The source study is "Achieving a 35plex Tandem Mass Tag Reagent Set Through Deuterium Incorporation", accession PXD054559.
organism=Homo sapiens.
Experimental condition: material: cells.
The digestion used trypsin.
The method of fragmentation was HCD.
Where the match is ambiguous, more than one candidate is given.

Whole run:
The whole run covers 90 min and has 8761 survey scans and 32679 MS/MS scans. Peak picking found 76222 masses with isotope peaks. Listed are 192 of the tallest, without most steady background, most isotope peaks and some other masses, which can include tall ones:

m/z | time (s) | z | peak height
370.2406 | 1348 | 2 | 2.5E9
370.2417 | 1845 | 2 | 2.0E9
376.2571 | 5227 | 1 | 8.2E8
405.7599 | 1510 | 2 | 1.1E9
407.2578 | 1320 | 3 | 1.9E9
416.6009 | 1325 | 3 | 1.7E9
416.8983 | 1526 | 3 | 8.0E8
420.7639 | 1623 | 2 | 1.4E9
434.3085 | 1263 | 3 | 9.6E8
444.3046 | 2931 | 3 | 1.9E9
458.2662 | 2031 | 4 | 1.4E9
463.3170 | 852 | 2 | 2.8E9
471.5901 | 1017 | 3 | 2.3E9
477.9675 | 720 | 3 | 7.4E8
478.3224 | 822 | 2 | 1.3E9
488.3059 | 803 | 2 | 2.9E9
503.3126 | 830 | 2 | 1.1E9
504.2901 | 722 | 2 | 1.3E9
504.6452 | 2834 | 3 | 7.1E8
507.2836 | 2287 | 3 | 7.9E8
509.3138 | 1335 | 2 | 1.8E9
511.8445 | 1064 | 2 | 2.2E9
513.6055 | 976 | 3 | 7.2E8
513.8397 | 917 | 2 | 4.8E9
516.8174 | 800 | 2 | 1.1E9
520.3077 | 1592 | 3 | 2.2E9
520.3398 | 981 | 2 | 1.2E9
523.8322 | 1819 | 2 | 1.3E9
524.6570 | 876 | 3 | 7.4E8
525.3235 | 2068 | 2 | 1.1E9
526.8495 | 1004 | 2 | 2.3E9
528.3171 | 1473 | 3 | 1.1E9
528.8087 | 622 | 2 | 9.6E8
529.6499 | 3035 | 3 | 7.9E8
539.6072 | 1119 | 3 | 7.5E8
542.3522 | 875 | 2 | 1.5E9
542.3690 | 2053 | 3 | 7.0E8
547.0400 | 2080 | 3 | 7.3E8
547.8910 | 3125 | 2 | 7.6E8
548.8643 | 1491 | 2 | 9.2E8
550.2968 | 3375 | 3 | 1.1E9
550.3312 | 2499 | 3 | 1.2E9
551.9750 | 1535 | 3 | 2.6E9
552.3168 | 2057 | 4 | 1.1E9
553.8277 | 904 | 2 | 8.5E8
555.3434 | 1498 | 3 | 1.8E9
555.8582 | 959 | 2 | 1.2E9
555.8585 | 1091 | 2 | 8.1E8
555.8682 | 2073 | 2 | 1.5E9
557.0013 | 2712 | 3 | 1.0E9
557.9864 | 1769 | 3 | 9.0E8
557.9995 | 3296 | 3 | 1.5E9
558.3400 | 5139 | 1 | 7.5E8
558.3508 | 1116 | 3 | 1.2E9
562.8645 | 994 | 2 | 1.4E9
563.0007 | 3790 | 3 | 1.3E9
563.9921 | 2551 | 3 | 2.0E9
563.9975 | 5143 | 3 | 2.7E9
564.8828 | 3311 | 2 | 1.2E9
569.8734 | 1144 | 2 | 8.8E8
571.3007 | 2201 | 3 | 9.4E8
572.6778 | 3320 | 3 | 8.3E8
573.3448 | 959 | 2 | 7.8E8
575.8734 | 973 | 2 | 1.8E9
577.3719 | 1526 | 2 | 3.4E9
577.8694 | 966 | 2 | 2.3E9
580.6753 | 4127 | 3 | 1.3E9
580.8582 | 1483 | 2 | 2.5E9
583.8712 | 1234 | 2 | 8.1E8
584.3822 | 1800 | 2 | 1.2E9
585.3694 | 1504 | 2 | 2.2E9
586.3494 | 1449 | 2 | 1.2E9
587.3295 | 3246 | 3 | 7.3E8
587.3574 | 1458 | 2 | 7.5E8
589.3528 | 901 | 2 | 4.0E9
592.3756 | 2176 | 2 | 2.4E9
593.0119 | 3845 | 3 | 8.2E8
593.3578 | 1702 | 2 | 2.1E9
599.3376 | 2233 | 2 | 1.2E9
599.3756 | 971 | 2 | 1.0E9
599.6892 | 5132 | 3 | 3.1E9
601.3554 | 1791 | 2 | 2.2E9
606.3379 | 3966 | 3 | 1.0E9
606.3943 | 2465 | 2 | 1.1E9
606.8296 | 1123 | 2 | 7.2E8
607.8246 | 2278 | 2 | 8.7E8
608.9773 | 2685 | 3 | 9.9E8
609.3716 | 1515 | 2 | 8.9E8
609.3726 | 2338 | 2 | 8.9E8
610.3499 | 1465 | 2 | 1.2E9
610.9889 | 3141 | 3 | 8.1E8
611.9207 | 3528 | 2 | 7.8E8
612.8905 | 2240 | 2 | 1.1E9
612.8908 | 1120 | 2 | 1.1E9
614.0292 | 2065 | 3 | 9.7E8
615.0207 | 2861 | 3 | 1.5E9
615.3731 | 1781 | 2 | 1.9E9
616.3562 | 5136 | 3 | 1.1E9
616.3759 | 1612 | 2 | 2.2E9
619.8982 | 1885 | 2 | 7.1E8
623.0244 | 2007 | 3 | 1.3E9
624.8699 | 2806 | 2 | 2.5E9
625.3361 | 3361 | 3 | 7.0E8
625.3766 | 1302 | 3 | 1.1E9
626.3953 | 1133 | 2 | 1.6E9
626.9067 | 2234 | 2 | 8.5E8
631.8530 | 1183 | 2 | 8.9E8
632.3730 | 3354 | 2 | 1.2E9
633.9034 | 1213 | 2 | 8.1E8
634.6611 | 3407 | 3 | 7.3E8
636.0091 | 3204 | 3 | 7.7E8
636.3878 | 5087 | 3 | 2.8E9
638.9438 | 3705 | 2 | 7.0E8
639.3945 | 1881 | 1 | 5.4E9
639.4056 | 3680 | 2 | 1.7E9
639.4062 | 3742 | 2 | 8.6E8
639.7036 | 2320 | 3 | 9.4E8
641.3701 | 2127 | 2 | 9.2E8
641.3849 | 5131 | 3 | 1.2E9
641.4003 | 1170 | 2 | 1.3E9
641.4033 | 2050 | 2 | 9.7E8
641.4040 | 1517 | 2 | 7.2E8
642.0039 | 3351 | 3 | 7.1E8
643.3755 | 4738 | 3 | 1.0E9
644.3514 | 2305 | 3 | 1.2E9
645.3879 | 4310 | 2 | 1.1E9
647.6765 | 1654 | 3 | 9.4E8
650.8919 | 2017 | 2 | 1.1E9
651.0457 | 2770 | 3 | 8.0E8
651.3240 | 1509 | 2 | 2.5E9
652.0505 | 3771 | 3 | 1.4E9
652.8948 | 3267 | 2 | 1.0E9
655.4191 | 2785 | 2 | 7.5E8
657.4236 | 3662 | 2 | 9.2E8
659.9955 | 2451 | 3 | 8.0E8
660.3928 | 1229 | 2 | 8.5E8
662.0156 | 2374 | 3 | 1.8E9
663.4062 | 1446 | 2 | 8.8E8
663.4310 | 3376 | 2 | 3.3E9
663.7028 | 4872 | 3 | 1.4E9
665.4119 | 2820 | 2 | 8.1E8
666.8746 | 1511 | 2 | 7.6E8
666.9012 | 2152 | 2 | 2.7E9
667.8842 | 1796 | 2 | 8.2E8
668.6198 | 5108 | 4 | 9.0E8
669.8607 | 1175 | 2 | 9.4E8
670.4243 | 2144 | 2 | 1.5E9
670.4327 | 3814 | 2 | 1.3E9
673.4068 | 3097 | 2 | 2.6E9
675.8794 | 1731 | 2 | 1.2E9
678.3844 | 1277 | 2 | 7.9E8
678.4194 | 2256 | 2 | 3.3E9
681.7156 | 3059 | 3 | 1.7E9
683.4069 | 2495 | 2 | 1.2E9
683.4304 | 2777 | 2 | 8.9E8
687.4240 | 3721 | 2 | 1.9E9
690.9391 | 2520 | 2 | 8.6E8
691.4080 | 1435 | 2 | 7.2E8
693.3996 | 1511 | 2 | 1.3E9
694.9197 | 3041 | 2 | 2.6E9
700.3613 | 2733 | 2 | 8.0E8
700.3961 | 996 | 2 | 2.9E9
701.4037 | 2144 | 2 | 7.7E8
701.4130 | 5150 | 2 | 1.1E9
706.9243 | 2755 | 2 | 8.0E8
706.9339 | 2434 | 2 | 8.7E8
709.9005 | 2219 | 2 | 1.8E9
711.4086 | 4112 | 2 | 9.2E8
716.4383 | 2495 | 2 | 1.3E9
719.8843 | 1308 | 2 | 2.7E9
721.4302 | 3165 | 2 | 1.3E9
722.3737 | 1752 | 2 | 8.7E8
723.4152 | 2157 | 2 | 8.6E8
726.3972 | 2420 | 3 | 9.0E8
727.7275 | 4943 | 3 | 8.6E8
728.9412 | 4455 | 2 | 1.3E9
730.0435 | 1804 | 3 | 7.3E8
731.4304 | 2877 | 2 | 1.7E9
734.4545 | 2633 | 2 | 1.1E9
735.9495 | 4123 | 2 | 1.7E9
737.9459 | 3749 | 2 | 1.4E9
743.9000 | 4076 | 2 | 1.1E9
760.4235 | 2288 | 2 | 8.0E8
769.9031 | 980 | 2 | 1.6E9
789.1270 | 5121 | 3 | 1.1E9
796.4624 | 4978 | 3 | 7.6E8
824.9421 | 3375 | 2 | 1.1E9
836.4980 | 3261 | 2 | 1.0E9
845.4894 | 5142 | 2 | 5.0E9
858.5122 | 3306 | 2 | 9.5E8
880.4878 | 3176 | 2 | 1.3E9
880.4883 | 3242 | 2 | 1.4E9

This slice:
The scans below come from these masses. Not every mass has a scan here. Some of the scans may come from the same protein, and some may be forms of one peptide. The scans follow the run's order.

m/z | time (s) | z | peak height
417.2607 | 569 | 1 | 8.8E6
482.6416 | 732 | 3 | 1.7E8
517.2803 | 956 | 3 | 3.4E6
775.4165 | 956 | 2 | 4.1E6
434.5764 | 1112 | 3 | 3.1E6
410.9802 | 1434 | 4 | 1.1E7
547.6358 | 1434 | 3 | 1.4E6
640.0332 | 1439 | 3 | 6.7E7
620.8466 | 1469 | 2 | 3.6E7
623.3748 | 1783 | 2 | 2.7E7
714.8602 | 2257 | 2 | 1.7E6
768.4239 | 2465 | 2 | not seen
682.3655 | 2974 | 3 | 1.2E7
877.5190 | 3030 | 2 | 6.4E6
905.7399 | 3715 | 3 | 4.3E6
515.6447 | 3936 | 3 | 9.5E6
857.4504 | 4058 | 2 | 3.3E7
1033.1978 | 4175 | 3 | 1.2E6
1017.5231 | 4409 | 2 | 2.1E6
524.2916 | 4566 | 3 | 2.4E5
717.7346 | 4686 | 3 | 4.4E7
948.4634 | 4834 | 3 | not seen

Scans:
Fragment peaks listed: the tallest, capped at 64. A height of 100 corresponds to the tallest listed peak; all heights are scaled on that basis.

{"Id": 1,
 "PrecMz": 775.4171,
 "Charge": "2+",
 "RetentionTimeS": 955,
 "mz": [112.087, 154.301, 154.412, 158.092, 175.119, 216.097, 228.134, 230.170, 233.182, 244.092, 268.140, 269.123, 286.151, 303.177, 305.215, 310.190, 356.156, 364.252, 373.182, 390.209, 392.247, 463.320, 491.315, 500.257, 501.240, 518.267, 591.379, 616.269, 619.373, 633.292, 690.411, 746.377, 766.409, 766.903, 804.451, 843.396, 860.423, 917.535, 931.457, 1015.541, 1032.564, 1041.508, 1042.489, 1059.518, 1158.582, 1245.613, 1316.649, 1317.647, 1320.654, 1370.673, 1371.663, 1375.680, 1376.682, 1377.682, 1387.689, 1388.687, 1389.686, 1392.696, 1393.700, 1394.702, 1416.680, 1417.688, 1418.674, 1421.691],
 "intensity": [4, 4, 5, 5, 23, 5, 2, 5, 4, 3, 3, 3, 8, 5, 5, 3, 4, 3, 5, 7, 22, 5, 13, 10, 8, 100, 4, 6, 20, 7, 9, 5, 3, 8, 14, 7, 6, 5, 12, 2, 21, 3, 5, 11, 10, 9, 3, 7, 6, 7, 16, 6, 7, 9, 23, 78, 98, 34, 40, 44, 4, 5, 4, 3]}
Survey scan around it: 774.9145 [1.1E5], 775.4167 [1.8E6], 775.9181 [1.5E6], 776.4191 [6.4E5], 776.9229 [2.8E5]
Ranking:
1) (+304.21)-SVQANLDQSQR - 0.99
Peak assignments: imm. R-NH3 at 112.087, y1-NH3 at 158.092, y1 at 175.119, int. QS at 216.097, int. VQ at 228.134, int. DQ at 244.092, y2-NH3 at 286.151, y2 at 303.177, whole tag at 305.215, a1 at 364.252, y3-NH3 at 373.182, y3 at 390.209, b1 at 392.247, a2 at 463.320, b2 at 491.315, y4-H2O at 500.257, y4-NH3 at 501.240, y4 at 518.267, a3 at 591.379, y5-NH3 at 616.269, b3 at 619.373, y5 at 633.292, b4 at 690.411, y6 at 746.377, precursor-H2O++ at 766.409, precursor-NH3++ at 766.903, b5 at 804.451, y7-NH3 at 843.396, y7 at 860.423, b6 at 917.535, y8 at 931.457, b7-NH3 at 1015.541, b7 at 1032.564, y9-H2O at 1041.508, y9-NH3 at 1042.489, y9 at 1059.518, y10 at 1158.582

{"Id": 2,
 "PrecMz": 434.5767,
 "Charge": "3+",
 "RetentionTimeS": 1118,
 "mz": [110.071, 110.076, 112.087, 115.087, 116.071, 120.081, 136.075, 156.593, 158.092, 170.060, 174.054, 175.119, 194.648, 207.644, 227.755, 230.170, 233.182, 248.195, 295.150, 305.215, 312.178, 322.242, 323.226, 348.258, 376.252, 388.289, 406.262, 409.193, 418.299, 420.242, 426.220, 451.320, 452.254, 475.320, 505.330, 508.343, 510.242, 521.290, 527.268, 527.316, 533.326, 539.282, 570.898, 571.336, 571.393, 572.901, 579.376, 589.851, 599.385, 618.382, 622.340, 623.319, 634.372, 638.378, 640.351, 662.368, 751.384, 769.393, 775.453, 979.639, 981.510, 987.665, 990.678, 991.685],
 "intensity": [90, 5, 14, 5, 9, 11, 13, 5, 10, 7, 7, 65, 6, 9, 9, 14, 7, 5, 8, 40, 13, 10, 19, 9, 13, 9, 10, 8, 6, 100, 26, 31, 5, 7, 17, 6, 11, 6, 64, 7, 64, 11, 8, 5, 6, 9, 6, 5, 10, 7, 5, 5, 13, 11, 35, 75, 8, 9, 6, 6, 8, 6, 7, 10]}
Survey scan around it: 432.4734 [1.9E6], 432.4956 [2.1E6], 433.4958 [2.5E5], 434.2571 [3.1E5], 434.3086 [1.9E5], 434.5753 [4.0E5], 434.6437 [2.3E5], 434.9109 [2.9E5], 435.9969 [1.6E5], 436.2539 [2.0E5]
Ranking:
1) (+304.21)-DLELTNHR - 0.99
Peak assignments: imm. H at 110.071, imm. R-NH3 at 112.087, y2++ at 156.593, y1-NH3 at 158.092, y1 at 175.119, y2-NH3 at 295.150, whole tag at 305.215, y2 at 312.178, y3-NH3 at 409.193, b1 at 420.242, y3 at 426.220, a2 at 505.330, y4-NH3 at 510.242, y4 at 527.268, b2 at 533.326, y5-H2O at 622.340, a3 at 634.372, y5 at 640.351, b3 at 662.368, y6-H2O at 751.384, y6 at 769.393, b4 at 775.453

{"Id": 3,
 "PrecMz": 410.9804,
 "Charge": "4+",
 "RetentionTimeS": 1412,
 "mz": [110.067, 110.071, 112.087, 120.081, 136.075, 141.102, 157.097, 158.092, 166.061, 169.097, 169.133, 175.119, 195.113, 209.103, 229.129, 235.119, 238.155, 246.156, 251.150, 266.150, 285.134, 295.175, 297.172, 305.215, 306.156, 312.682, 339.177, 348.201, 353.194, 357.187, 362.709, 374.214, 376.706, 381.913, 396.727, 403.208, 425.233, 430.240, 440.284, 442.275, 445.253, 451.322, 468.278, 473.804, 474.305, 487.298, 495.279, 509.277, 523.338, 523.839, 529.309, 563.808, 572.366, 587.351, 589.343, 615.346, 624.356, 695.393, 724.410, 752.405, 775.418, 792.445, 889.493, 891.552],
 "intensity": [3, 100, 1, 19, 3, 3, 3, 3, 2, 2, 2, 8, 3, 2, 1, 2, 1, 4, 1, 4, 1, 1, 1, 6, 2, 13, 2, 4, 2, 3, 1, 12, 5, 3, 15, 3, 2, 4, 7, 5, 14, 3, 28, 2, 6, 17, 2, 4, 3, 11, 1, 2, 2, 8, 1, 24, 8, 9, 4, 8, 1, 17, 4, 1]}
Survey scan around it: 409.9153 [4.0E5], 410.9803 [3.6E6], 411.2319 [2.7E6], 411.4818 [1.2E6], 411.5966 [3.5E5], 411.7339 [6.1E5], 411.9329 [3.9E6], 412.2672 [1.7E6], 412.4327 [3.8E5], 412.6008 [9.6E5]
Ranking:
1) (+304.21)-YFHPPAHLQAR - 0.99
Peak assignments: imm. H at 110.071, imm. R-NH3 at 112.087, imm. F at 120.081, imm. Y at 136.075, int. PA-CO at 141.102, y1-NH3 at 158.092, int. PA at 169.097, y1 at 175.119, int. PP at 195.113, int. AH at 209.103, y2-NH3 at 229.129, int. HP at 235.119, y2 at 246.156, int. HL at 251.150, int. PPA at 266.150, int. FH at 285.134, y8+++ at 297.172, whole tag at 305.215, int. PAH at 306.156, y5++ at 312.682, y6++ at 348.201, y3-NH3 at 357.187, y3 at 374.214, b3++ at 376.706, y7++ at 396.727, int. HPPA at 403.208, b4++ at 425.233, a1 at 440.284, y8++ at 445.253, b1 at 468.278, y4 at 487.298, b6++ at 509.277, a2 at 587.351, b2 at 615.346, y5 at 624.356, y6 at 695.393, a3 at 724.410, b3 at 752.405, y7-NH3 at 775.418, y7 at 792.445, y8 at 889.493

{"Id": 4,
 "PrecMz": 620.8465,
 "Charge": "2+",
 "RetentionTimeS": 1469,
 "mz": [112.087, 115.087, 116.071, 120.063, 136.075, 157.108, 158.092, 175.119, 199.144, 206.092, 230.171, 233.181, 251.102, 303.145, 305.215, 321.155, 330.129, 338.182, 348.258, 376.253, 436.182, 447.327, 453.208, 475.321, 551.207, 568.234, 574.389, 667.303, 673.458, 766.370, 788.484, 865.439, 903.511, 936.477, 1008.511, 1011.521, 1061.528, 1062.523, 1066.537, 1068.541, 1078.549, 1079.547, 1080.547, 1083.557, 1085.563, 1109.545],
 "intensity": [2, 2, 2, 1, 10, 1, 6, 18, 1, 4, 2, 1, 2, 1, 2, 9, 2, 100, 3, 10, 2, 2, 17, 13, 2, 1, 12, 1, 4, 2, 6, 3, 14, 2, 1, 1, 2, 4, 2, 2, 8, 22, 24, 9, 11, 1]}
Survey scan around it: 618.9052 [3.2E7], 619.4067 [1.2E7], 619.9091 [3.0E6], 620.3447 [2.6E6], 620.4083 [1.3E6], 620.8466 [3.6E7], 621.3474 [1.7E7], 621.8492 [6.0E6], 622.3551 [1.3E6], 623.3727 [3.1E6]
Ranking:
1) (+304.21)-AVVVDDYR - 0.99
Peak assignments: imm. R-NH3 at 112.087, imm. Y at 136.075, y1-H2O at 157.108, y1-NH3 at 158.092, y1 at 175.119, int. VV at 199.144, whole tag at 305.215, y2-NH3 at 321.155, int. VDD at 330.129, y2 at 338.182, a1 at 348.258, b1 at 376.253, y3-NH3 at 436.182, a2 at 447.327, y3 at 453.208, b2 at 475.321, y4-NH3 at 551.207, y4 at 568.234, b3 at 574.389, y5 at 667.303, b4 at 673.458, y6 at 766.370, b5 at 788.484, y7 at 865.439, b6 at 903.511

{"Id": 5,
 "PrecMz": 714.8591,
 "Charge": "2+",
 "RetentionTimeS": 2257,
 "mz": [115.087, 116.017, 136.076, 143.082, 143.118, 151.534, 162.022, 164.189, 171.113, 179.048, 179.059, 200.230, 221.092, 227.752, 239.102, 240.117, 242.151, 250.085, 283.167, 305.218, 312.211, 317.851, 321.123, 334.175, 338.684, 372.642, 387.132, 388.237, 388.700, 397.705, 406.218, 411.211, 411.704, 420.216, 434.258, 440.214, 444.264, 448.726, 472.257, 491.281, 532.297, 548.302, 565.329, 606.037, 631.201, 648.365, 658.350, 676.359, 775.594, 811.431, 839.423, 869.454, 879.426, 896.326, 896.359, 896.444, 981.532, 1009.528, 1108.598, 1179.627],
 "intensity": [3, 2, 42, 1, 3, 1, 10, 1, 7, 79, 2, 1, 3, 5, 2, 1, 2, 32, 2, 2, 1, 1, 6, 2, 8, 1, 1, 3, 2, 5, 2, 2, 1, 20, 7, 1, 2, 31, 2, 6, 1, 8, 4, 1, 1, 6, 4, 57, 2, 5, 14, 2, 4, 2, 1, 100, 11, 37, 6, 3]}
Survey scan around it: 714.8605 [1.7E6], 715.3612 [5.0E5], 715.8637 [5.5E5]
Ranking:
1) (+304.21)-EGGQYGLVAAC(+57.02) - 0.99
Peak assignments: int. AA-CO at 115.087, imm. Y at 136.076, int. AA at 143.082, int. GL-CO at 143.118, int. GL at 171.113, y1 at 179.048, int. YG at 221.092, int. VAA at 242.151, y2 at 250.085, y3 at 321.123, int. YGL at 334.175, b1 at 434.258, b2 at 491.281, b3 at 548.302, a4 at 648.365, b4-H2O at 658.350, b4 at 676.359, a5 at 811.431, b5 at 839.423, b6-NH3 at 879.426, b6 at 896.444, a7 at 981.532, b7 at 1009.528, b8 at 1108.598, b9 at 1179.627

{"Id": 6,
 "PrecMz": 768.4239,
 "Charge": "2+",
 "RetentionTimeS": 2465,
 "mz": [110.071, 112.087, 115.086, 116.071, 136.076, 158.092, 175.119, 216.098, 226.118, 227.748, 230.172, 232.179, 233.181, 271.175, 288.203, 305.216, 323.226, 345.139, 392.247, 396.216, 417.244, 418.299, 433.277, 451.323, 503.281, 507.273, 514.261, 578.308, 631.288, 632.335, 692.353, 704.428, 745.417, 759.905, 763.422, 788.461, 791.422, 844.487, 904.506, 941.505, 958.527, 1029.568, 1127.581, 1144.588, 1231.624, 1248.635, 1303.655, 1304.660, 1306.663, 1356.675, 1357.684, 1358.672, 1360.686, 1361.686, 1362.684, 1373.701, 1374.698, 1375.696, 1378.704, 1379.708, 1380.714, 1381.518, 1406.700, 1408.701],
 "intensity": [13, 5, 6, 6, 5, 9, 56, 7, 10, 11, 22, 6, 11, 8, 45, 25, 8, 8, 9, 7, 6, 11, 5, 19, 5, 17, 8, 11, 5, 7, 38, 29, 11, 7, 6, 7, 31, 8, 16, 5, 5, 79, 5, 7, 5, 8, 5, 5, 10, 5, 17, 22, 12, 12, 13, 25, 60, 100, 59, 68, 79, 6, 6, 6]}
Ranking:
1) (+304.21)-SDANVLTNELR - 0.99
Peak assignments: imm. R-NH3 at 112.087, y1-NH3 at 158.092, y1 at 175.119, y2-NH3 at 271.175, y2 at 288.203, whole tag at 305.216, int. TNE at 345.139, b1 at 392.247, y3 at 417.244, b2 at 507.273, y4-NH3 at 514.261, b3 at 578.308, y5 at 632.335, b4 at 692.353, y6 at 745.417, precursor-NH3++ at 759.905, a5 at 763.422, b5 at 791.422, y7 at 844.487, b6 at 904.506, y8-NH3 at 941.505, y8 at 958.527, y9 at 1029.568, y10 at 1144.588, b9 at 1248.635

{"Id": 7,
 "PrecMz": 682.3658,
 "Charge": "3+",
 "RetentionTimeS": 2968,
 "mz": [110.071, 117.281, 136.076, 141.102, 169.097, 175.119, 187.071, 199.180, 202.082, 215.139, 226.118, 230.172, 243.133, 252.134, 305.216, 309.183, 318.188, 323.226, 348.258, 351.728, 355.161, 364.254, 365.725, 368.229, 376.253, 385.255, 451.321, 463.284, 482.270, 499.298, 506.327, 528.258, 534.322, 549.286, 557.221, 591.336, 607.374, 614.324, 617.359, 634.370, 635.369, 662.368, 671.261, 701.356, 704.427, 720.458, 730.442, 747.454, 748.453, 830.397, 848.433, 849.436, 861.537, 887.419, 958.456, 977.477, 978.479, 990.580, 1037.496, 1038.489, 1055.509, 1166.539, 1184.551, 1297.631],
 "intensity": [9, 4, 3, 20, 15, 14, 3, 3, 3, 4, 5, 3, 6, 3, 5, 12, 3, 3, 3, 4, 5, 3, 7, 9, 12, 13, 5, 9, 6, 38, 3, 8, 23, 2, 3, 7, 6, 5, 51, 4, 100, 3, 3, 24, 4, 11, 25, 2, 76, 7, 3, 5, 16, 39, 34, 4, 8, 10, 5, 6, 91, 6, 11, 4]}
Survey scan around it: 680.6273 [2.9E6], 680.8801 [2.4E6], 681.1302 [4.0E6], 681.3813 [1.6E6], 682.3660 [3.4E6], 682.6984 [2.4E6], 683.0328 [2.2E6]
Ranking:
1) (+304.21)-ASATIIEPAGESDNPLR - 0.99
Peak assignments: int. PA-CO at 141.102, int. PA at 169.097, y1 at 175.119, int. GE at 187.071, int. TI at 215.139, int. PAG at 226.118, int. IE at 243.133, whole tag at 305.216, a1 at 348.258, int. EPAG at 355.161, y3-NH3 at 368.229, b1 at 376.253, y3 at 385.255, b2 at 463.284, y4-NH3 at 482.270, y4 at 499.298, a3 at 506.327, y10++ at 528.258, b3 at 534.322, int. PAGESD at 557.221, a4 at 607.374, y5 at 614.324, b4-H2O at 617.359, b4 at 635.369, y6 at 701.356, a5 at 720.458, b5-H2O at 730.442, b5 at 748.453, y7 at 830.397, b6 at 861.537, y8 at 887.419, y9 at 958.456, b7 at 990.580, y10-H2O at 1037.496, y10-NH3 at 1038.489, y10 at 1055.509, y11-H2O at 1166.539, y11 at 1184.551, y12 at 1297.631

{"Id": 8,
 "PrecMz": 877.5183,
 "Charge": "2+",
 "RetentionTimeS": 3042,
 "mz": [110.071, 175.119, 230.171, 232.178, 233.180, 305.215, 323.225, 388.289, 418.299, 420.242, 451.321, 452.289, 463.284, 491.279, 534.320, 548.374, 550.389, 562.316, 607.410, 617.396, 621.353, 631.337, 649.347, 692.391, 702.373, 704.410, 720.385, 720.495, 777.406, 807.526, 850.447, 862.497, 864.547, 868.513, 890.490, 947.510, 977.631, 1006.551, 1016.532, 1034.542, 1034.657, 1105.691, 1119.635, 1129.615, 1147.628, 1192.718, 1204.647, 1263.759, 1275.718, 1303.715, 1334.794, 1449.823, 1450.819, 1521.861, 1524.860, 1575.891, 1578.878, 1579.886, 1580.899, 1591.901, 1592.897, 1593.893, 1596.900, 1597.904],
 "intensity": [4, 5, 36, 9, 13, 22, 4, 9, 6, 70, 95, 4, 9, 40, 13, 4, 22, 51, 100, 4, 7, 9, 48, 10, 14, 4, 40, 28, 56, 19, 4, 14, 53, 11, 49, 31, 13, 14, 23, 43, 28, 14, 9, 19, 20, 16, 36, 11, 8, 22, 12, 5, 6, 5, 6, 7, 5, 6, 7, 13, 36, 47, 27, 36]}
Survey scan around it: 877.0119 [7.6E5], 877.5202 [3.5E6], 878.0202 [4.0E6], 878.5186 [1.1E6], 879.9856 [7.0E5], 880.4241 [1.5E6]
Ranking:
1) (+304.21)-DAASAGLGSIGVK(+304.21) - 0.99
Peak assignments: whole tag at 305.215, b1 at 420.242, y1 at 451.321, a2 at 463.284, b2 at 491.279, a3 at 534.320, y2 at 550.389, b3 at 562.316, y3 at 607.410, a4 at 621.353, b4-H2O at 631.337, b4 at 649.347, a5 at 692.391, b5-H2O at 702.373, b5 at 720.385, y4 at 720.495, b6 at 777.406, y5 at 807.526, a7 at 862.497, y6 at 864.547, precursor-H2O++ at 868.513, b7 at 890.490, b8 at 947.510, y7 at 977.631, a9 at 1006.551, b9-H2O at 1016.532, b9 at 1034.542, y8 at 1034.657, y9 at 1105.691, a10 at 1119.635, b10-H2O at 1129.615, b10 at 1147.628, y10 at 1192.718, b11 at 1204.647, y11 at 1263.759, a12 at 1275.718, b12 at 1303.715, y12 at 1334.794

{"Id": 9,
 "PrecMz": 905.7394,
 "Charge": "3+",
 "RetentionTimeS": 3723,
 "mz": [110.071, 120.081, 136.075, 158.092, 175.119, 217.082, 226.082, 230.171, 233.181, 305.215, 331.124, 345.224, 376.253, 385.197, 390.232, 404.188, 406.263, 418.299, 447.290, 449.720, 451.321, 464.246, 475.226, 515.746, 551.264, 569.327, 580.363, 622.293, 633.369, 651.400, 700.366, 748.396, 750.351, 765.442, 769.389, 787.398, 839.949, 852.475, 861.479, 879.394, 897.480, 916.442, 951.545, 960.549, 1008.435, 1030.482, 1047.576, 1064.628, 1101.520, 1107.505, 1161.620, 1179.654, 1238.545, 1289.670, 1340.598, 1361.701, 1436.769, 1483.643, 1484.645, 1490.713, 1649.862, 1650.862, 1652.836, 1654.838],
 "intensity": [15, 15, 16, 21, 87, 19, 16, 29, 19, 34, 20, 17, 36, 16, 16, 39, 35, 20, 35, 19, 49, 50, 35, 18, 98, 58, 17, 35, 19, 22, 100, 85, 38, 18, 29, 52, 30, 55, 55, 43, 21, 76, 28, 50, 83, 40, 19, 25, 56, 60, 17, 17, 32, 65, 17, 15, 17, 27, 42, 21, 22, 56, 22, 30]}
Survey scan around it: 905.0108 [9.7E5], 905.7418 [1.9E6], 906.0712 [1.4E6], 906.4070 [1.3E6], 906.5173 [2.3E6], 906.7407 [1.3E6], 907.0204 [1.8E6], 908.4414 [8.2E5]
Ranking:
1) (+304.21)-TYMSENAMGSTMVEEQFAGGDR - 0.99
Peak assignments: imm. F at 120.081, imm. Y at 136.075, y1-NH3 at 158.092, y1 at 175.119, int. SE at 217.082, whole tag at 305.215, int. SEN at 331.124, y4 at 404.188, b1 at 406.263, y5 at 475.226, b2 at 569.327, y6 at 622.293, b3 at 700.366, y7 at 750.351, b4-H2O at 769.389, b4 at 787.398, y8 at 879.394, b5 at 916.442, y9 at 1008.435, b6 at 1030.482, b7 at 1101.520, y10 at 1107.505, y11 at 1238.545, y14 at 1483.643, y14 13C at 1484.645

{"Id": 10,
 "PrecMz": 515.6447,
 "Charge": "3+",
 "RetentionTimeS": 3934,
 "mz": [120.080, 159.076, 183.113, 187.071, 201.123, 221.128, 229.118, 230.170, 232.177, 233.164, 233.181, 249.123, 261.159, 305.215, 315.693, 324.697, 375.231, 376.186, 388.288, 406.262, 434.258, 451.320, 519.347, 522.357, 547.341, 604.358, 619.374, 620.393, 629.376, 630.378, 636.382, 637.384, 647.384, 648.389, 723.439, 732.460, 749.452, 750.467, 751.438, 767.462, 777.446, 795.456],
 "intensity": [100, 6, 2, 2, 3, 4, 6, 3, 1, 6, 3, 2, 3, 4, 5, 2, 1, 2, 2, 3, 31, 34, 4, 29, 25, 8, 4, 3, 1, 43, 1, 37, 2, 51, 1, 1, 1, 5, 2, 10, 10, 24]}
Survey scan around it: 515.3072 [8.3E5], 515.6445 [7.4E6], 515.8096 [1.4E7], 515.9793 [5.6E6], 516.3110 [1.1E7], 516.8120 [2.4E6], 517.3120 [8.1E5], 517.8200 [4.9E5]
Ranking:
1) (+304.21)-EITFLDAK(+304.21) - 0.99
Peak assignments: imm. F at 120.080, int. DA-CO at 159.076, int. DA at 187.071, int. LD-CO at 201.123, int. TF-CO at 221.128, int. LD at 229.118, int. FL-CO at 233.164, int. TF at 249.123, int. FL at 261.159, whole tag at 305.215, int. FLD at 376.186, a1 at 406.262, b1 at 434.258, y1 at 451.320, a2 at 519.347, y2 at 522.357, b2 at 547.341, y3-H2O at 619.374, a3 at 620.393, b3-H2O at 630.378, y3 at 637.384, b3 at 648.389, y4-H2O at 732.460, y4 at 750.467, a4 at 767.462, b4-H2O at 777.446, b4 at 795.456

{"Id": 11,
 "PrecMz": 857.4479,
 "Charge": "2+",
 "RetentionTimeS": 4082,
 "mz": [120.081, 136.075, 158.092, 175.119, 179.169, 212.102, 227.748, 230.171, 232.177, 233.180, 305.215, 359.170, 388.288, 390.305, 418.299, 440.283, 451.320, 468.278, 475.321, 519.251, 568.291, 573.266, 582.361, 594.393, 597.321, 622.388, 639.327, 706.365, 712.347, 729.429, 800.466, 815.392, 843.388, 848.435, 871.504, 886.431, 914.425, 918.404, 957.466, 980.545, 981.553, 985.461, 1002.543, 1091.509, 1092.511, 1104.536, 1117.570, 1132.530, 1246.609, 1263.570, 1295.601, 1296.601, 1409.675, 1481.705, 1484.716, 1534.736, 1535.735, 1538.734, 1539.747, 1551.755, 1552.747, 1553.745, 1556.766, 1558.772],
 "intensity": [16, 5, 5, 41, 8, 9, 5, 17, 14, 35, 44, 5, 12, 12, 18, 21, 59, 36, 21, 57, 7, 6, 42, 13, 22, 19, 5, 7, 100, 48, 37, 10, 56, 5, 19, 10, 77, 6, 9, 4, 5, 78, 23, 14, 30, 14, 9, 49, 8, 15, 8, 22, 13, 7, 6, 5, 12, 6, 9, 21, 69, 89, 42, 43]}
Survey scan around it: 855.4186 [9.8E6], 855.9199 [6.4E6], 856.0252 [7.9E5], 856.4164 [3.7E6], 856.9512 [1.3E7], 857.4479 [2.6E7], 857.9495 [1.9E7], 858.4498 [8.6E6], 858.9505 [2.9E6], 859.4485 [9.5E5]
Ranking:
1) (+304.21)-YEDMAAFMK(+304.21) - 0.99
Peak assignments: imm. F at 120.081, imm. Y at 136.075, whole tag at 305.215, a1 at 440.283, y1 at 451.320, b1 at 468.278, y2 at 582.361, b2 at 597.321, b3 at 712.347, y3 at 729.429, y4 at 800.466, a4 at 815.392, b4 at 843.388, precursor-H2O++ at 848.435, y5 at 871.504, a5 at 886.431, b5 at 914.425, a6 at 957.466, b6 at 985.461, y6 at 1002.543, a7 at 1104.536, y7 at 1117.570, b7 at 1132.530, y8 at 1246.609, b8 at 1263.570

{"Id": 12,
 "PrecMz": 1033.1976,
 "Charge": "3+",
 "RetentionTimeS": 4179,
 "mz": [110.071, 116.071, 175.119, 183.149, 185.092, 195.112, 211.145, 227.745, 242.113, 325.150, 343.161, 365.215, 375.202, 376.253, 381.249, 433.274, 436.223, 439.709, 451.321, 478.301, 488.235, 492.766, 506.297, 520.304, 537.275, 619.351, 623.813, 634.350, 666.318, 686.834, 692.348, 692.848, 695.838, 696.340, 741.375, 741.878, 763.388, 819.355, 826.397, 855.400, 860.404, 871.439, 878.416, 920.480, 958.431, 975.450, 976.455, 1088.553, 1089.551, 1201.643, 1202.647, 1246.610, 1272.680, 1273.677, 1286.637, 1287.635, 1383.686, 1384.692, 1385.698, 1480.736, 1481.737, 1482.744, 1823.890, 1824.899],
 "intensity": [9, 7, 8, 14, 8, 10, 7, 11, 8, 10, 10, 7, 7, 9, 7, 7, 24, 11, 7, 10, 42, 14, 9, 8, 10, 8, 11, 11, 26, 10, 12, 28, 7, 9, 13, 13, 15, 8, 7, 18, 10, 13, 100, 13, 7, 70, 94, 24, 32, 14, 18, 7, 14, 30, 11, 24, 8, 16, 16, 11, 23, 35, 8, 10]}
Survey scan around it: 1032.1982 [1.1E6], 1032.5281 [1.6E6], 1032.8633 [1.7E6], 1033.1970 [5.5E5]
Ranking:
1) (+304.21)-AGSNEDPILAPSGTPPPTIPPDETFGGR at M+3 - 0.99
Peak assignments: y1 at 175.119, int. PI-CO at 183.149, int. PS at 185.092, int. PP at 195.112, int. PI at 211.145, int. PSG at 242.113, y6-NH3++ at 325.150, int. PSGT at 343.161, b1 at 376.253, b2 at 433.274, y4 at 436.223, y8++ at 439.709, y9++ at 488.235, int. PPPTI at 506.297, b3 at 520.304, y5 at 537.275, b4 at 634.350, y6 at 666.318, y13++ at 692.348, y13++ 13C at 692.848, b5 at 763.388, b6-H2O at 860.404, b6 at 878.416, b7-NH3 at 958.431, y9 at 975.450, y9 13C at 976.455, b8 at 1088.553, b8 13C at 1089.551, b9 at 1201.643, b9 13C at 1202.647, b10 at 1272.680, b10 13C at 1273.677, y12 at 1286.637, y12 13C at 1287.635, y13 at 1383.686, y13 13C at 1384.692, y13 13C2 at 1385.698, y14 at 1480.736, y14 13C at 1481.737, y14 13C2 at 1482.744

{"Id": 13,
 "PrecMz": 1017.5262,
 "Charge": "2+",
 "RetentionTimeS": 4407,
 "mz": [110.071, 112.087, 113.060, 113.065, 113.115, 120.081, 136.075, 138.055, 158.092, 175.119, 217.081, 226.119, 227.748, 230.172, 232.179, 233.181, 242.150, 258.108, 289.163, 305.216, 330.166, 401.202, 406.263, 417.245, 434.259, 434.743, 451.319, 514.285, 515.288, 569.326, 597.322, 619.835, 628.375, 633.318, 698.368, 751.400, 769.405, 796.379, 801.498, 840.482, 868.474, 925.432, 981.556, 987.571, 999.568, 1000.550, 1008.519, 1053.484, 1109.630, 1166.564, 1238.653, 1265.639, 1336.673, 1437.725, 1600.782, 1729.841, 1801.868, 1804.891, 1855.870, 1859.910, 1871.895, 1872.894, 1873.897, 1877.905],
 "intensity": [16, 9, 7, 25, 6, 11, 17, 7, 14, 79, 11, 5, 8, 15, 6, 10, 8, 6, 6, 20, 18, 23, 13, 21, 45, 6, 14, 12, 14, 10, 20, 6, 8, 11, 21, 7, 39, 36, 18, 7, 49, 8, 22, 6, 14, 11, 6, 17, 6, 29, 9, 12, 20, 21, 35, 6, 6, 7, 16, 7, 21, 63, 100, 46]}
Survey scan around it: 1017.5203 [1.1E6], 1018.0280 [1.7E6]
Ranking:
1) (+304.21)-EYTAVLQEYSELER - 0.99
Peak assignments: imm. R-NH3 at 112.087, imm. Y at 136.075, y1-NH3 at 158.092, y1 at 175.119, int. SE at 217.081, int. LQ at 242.150, int. QE at 258.108, whole tag at 305.216, int. SEL at 330.166, a1 at 406.263, y3 at 417.245, b1 at 434.259, a2 at 569.326, b2 at 597.322, y5 at 633.318, b3 at 698.368, b4-H2O at 751.400, b4 at 769.405, y6 at 796.379, a5 at 840.482, b5 at 868.474, y7 at 925.432, b6 at 981.556, precursor-H2O++ at 1008.519, y8 at 1053.484, b7 at 1109.630, y9 at 1166.564, b8 at 1238.653, y10 at 1265.639, y11 at 1336.673, y12 at 1437.725, y13 at 1600.782, b13 at 1859.910

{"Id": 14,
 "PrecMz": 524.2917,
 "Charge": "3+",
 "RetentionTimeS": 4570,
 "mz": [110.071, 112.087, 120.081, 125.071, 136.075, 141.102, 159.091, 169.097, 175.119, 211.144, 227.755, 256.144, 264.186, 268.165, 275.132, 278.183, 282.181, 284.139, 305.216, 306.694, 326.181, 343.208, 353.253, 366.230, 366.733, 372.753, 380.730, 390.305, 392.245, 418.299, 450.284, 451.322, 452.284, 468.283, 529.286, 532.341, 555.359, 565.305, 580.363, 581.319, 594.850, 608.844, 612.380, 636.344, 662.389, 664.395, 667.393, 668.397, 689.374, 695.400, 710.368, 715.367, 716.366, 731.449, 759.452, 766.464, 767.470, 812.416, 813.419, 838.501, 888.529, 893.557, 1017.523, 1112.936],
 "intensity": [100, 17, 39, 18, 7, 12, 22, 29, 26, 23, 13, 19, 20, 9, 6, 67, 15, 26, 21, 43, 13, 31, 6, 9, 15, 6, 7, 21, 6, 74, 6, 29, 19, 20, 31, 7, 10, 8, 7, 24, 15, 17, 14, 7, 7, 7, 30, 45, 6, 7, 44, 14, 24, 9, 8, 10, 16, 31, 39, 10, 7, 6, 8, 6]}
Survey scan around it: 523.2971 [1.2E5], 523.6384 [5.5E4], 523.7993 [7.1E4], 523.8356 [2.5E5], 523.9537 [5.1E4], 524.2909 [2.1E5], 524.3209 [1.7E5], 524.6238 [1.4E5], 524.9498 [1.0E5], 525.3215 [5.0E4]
Ranking:
1) (+304.21)-IHGFPWWPAR - 0.99
Peak assignments: imm. H at 110.071, imm. R-NH3 at 112.087, imm. F at 120.081, int. PA-CO at 141.102, imm. W at 159.091, int. PA at 169.097, y1 at 175.119, int. PW-CO at 256.144, b2++ at 278.183, int. PW at 284.139, whole tag at 305.216, b3++ at 306.694, y3-NH3 at 326.181, y3 at 343.208, a1 at 390.305, b1 at 418.299, y4 at 529.286, b2 at 555.359, b3 at 612.380, y5 at 715.367, a4 at 731.449, b4 at 759.452, y6 at 812.416, b5-H2O at 838.501

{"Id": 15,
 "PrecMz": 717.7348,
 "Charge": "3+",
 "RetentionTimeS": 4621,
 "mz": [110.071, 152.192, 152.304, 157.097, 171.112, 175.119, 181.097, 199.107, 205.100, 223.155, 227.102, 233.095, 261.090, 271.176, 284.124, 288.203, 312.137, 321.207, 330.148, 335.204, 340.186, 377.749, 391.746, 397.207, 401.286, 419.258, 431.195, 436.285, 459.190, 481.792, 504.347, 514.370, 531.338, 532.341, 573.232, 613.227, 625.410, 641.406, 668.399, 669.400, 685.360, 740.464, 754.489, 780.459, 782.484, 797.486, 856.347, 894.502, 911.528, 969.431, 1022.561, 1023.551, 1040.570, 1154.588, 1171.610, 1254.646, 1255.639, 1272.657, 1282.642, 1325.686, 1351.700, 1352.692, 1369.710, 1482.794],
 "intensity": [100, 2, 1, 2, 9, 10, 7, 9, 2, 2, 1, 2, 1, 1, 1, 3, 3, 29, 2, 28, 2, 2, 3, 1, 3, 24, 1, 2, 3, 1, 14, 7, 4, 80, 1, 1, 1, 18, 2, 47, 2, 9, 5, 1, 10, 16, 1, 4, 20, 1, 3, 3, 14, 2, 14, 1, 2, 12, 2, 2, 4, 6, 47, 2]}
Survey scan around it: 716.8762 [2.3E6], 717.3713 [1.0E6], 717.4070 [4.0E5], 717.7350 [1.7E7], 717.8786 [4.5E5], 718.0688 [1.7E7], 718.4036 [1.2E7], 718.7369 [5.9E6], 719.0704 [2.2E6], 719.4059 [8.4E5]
Ranking:
1) (+304.21)-NLHIPTMENGPELILR - 0.99
Peak assignments: imm. H at 110.071, int. PT-CO at 171.112, y1 at 175.119, int. PT-H2O at 181.097, int. PT at 199.107, int. TM-CO at 205.100, int. PE at 227.102, int. TM at 233.095, int. ME at 261.090, y2-NH3 at 271.176, int. GPE at 284.124, y2 at 288.203, int. PTM-H2O at 312.137, int. PTM at 330.148, b3++ at 335.204, int. PEL at 340.186, b4++ at 391.746, int. GPEL at 397.207, y3 at 401.286, b1 at 419.258, int. PTME at 459.190, b6-H2O++ at 481.792, a2 at 504.347, y4 at 514.370, b2 at 532.341, int. PTMEN at 573.232, a3 at 641.406, b3 at 669.400, y12++ at 685.360, y6 at 740.464, a4 at 754.489, y7-NH3 at 780.459, b4 at 782.484, y7 at 797.486, y8-NH3 at 894.502, y8 at 911.528, y9-H2O at 1022.561, y9-NH3 at 1023.551, y9 at 1040.570, y10-NH3 at 1154.588, y10 at 1171.610, y11-H2O at 1254.646, y11-NH3 at 1255.639, y11 at 1272.657, y12-H2O at 1351.700, y12-NH3 at 1352.692, y12 at 1369.710, y13 at 1482.794

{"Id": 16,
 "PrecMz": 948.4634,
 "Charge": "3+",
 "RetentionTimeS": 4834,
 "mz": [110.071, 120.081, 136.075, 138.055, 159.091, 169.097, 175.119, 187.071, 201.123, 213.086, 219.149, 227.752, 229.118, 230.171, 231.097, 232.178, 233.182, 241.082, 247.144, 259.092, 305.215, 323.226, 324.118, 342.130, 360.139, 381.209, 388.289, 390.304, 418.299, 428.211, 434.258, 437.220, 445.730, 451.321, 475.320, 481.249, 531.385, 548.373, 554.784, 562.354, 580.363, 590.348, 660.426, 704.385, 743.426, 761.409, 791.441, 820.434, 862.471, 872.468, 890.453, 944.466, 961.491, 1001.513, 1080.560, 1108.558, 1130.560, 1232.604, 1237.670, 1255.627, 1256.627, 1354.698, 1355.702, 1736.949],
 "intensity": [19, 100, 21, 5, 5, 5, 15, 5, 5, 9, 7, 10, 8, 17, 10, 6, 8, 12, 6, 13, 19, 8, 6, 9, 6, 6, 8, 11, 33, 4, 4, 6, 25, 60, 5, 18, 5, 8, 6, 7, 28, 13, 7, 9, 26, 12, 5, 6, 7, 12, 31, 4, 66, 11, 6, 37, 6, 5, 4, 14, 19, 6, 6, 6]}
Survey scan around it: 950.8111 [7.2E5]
Ranking:
1) (+304.21)-LGDNGEAFFVEETEEEYEK(+304.21) - 0.99
Peak assignments: imm. F at 120.081, imm. Y at 136.075, int. GE at 187.071, int. VE-CO at 201.123, int. ET-H2O at 213.086, int. FV-CO at 219.149, int. VE at 229.118, int. ET at 231.097, int. EE-H2O at 241.082, int. FV at 247.144, int. EE at 259.092, whole tag at 305.215, int. EET-H2O at 342.130, int. EET at 360.139, a1 at 390.304, b1 at 418.299, y1 at 451.321, b2 at 475.320, a3 at 562.354, y2 at 580.363, b3 at 590.348, b4 at 704.385, y3 at 743.426, b5 at 761.409, y4 at 872.468, b6 at 890.453, b7-NH3 at 944.466, b7 at 961.491, y5 at 1001.513, a8 at 1080.560, b8 at 1108.558, y6 at 1130.560, b9 at 1255.627, b9 13C at 1256.627, b10 at 1354.698, b10 13C at 1355.702

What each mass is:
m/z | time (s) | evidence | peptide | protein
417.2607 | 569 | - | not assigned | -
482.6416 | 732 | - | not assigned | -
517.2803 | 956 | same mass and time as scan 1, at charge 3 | (+304.21)-SVQANLDQSQR | INF2
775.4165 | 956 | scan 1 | (+304.21)-SVQANLDQSQR | INF2
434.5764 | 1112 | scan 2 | (+304.21)-DLELTNHR | CDR2L
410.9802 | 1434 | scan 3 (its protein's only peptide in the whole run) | (+304.21)-YFHPPAHLQAR | MBNL3 (rests on one peptide)
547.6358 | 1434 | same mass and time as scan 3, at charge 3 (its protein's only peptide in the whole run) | (+304.21)-YFHPPAHLQAR | MBNL3 (rests on one peptide)
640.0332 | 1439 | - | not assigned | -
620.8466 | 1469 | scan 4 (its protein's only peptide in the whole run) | (+304.21)-AVVVDDYR | WDR55 (rests on one peptide)
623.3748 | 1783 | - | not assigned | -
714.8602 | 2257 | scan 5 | (+304.21)-EGGQYGLVAAC(+57.02) | HADHB
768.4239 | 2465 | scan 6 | (+304.21)-SDANVLTNELR | PSMA4
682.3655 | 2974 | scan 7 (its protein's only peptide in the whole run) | (+304.21)-ASATIIEPAGESDNPLR | INTS4 (rests on one peptide)
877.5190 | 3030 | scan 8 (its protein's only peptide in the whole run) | (+304.21)-DAASAGLGSIGVK(+304.21) | SCAF1 (rests on one peptide)
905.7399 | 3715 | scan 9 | (+304.21)-TYMSENAMGSTMVEEQFAGGDR | GPAA1
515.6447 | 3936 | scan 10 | (+304.21)-EITFLDAK(+304.21) | INF2
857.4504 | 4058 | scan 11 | (+304.21)-YEDMAAFMK(+304.21) | SFN
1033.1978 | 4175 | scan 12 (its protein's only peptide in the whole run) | (+304.21)-AGSNEDPILAPSGTPPPTIPPDETFGGR at M+3 | PELP1 (rests on one peptide)
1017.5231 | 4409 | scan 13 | (+304.21)-EYTAVLQEYSELER | CDR2L
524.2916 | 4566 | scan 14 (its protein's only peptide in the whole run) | (+304.21)-IHGFPWWPAR | PWWP2B (rests on one peptide)
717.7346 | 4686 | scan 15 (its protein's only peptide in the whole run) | (+304.21)-NLHIPTMENGPELILR | BCAT2 (rests on one peptide)
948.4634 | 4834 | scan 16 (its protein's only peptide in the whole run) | (+304.21)-LGDNGEAFFVEETEEEYEK(+304.21) | LPIN2 (rests on one peptide)

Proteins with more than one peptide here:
- Scans 1 and 10: 2 peptides of Inverted formin-2 (INF2, Q27J81). These scans cover residues 359-369 and 629-636 of its 1249 residues.
- Scans 2 and 13: 2 peptides of Cerebellar degeneration-related protein 2-like (CDR2L, Q86X02). These scans cover residues 93-100 and 219-232 of its 465 residues.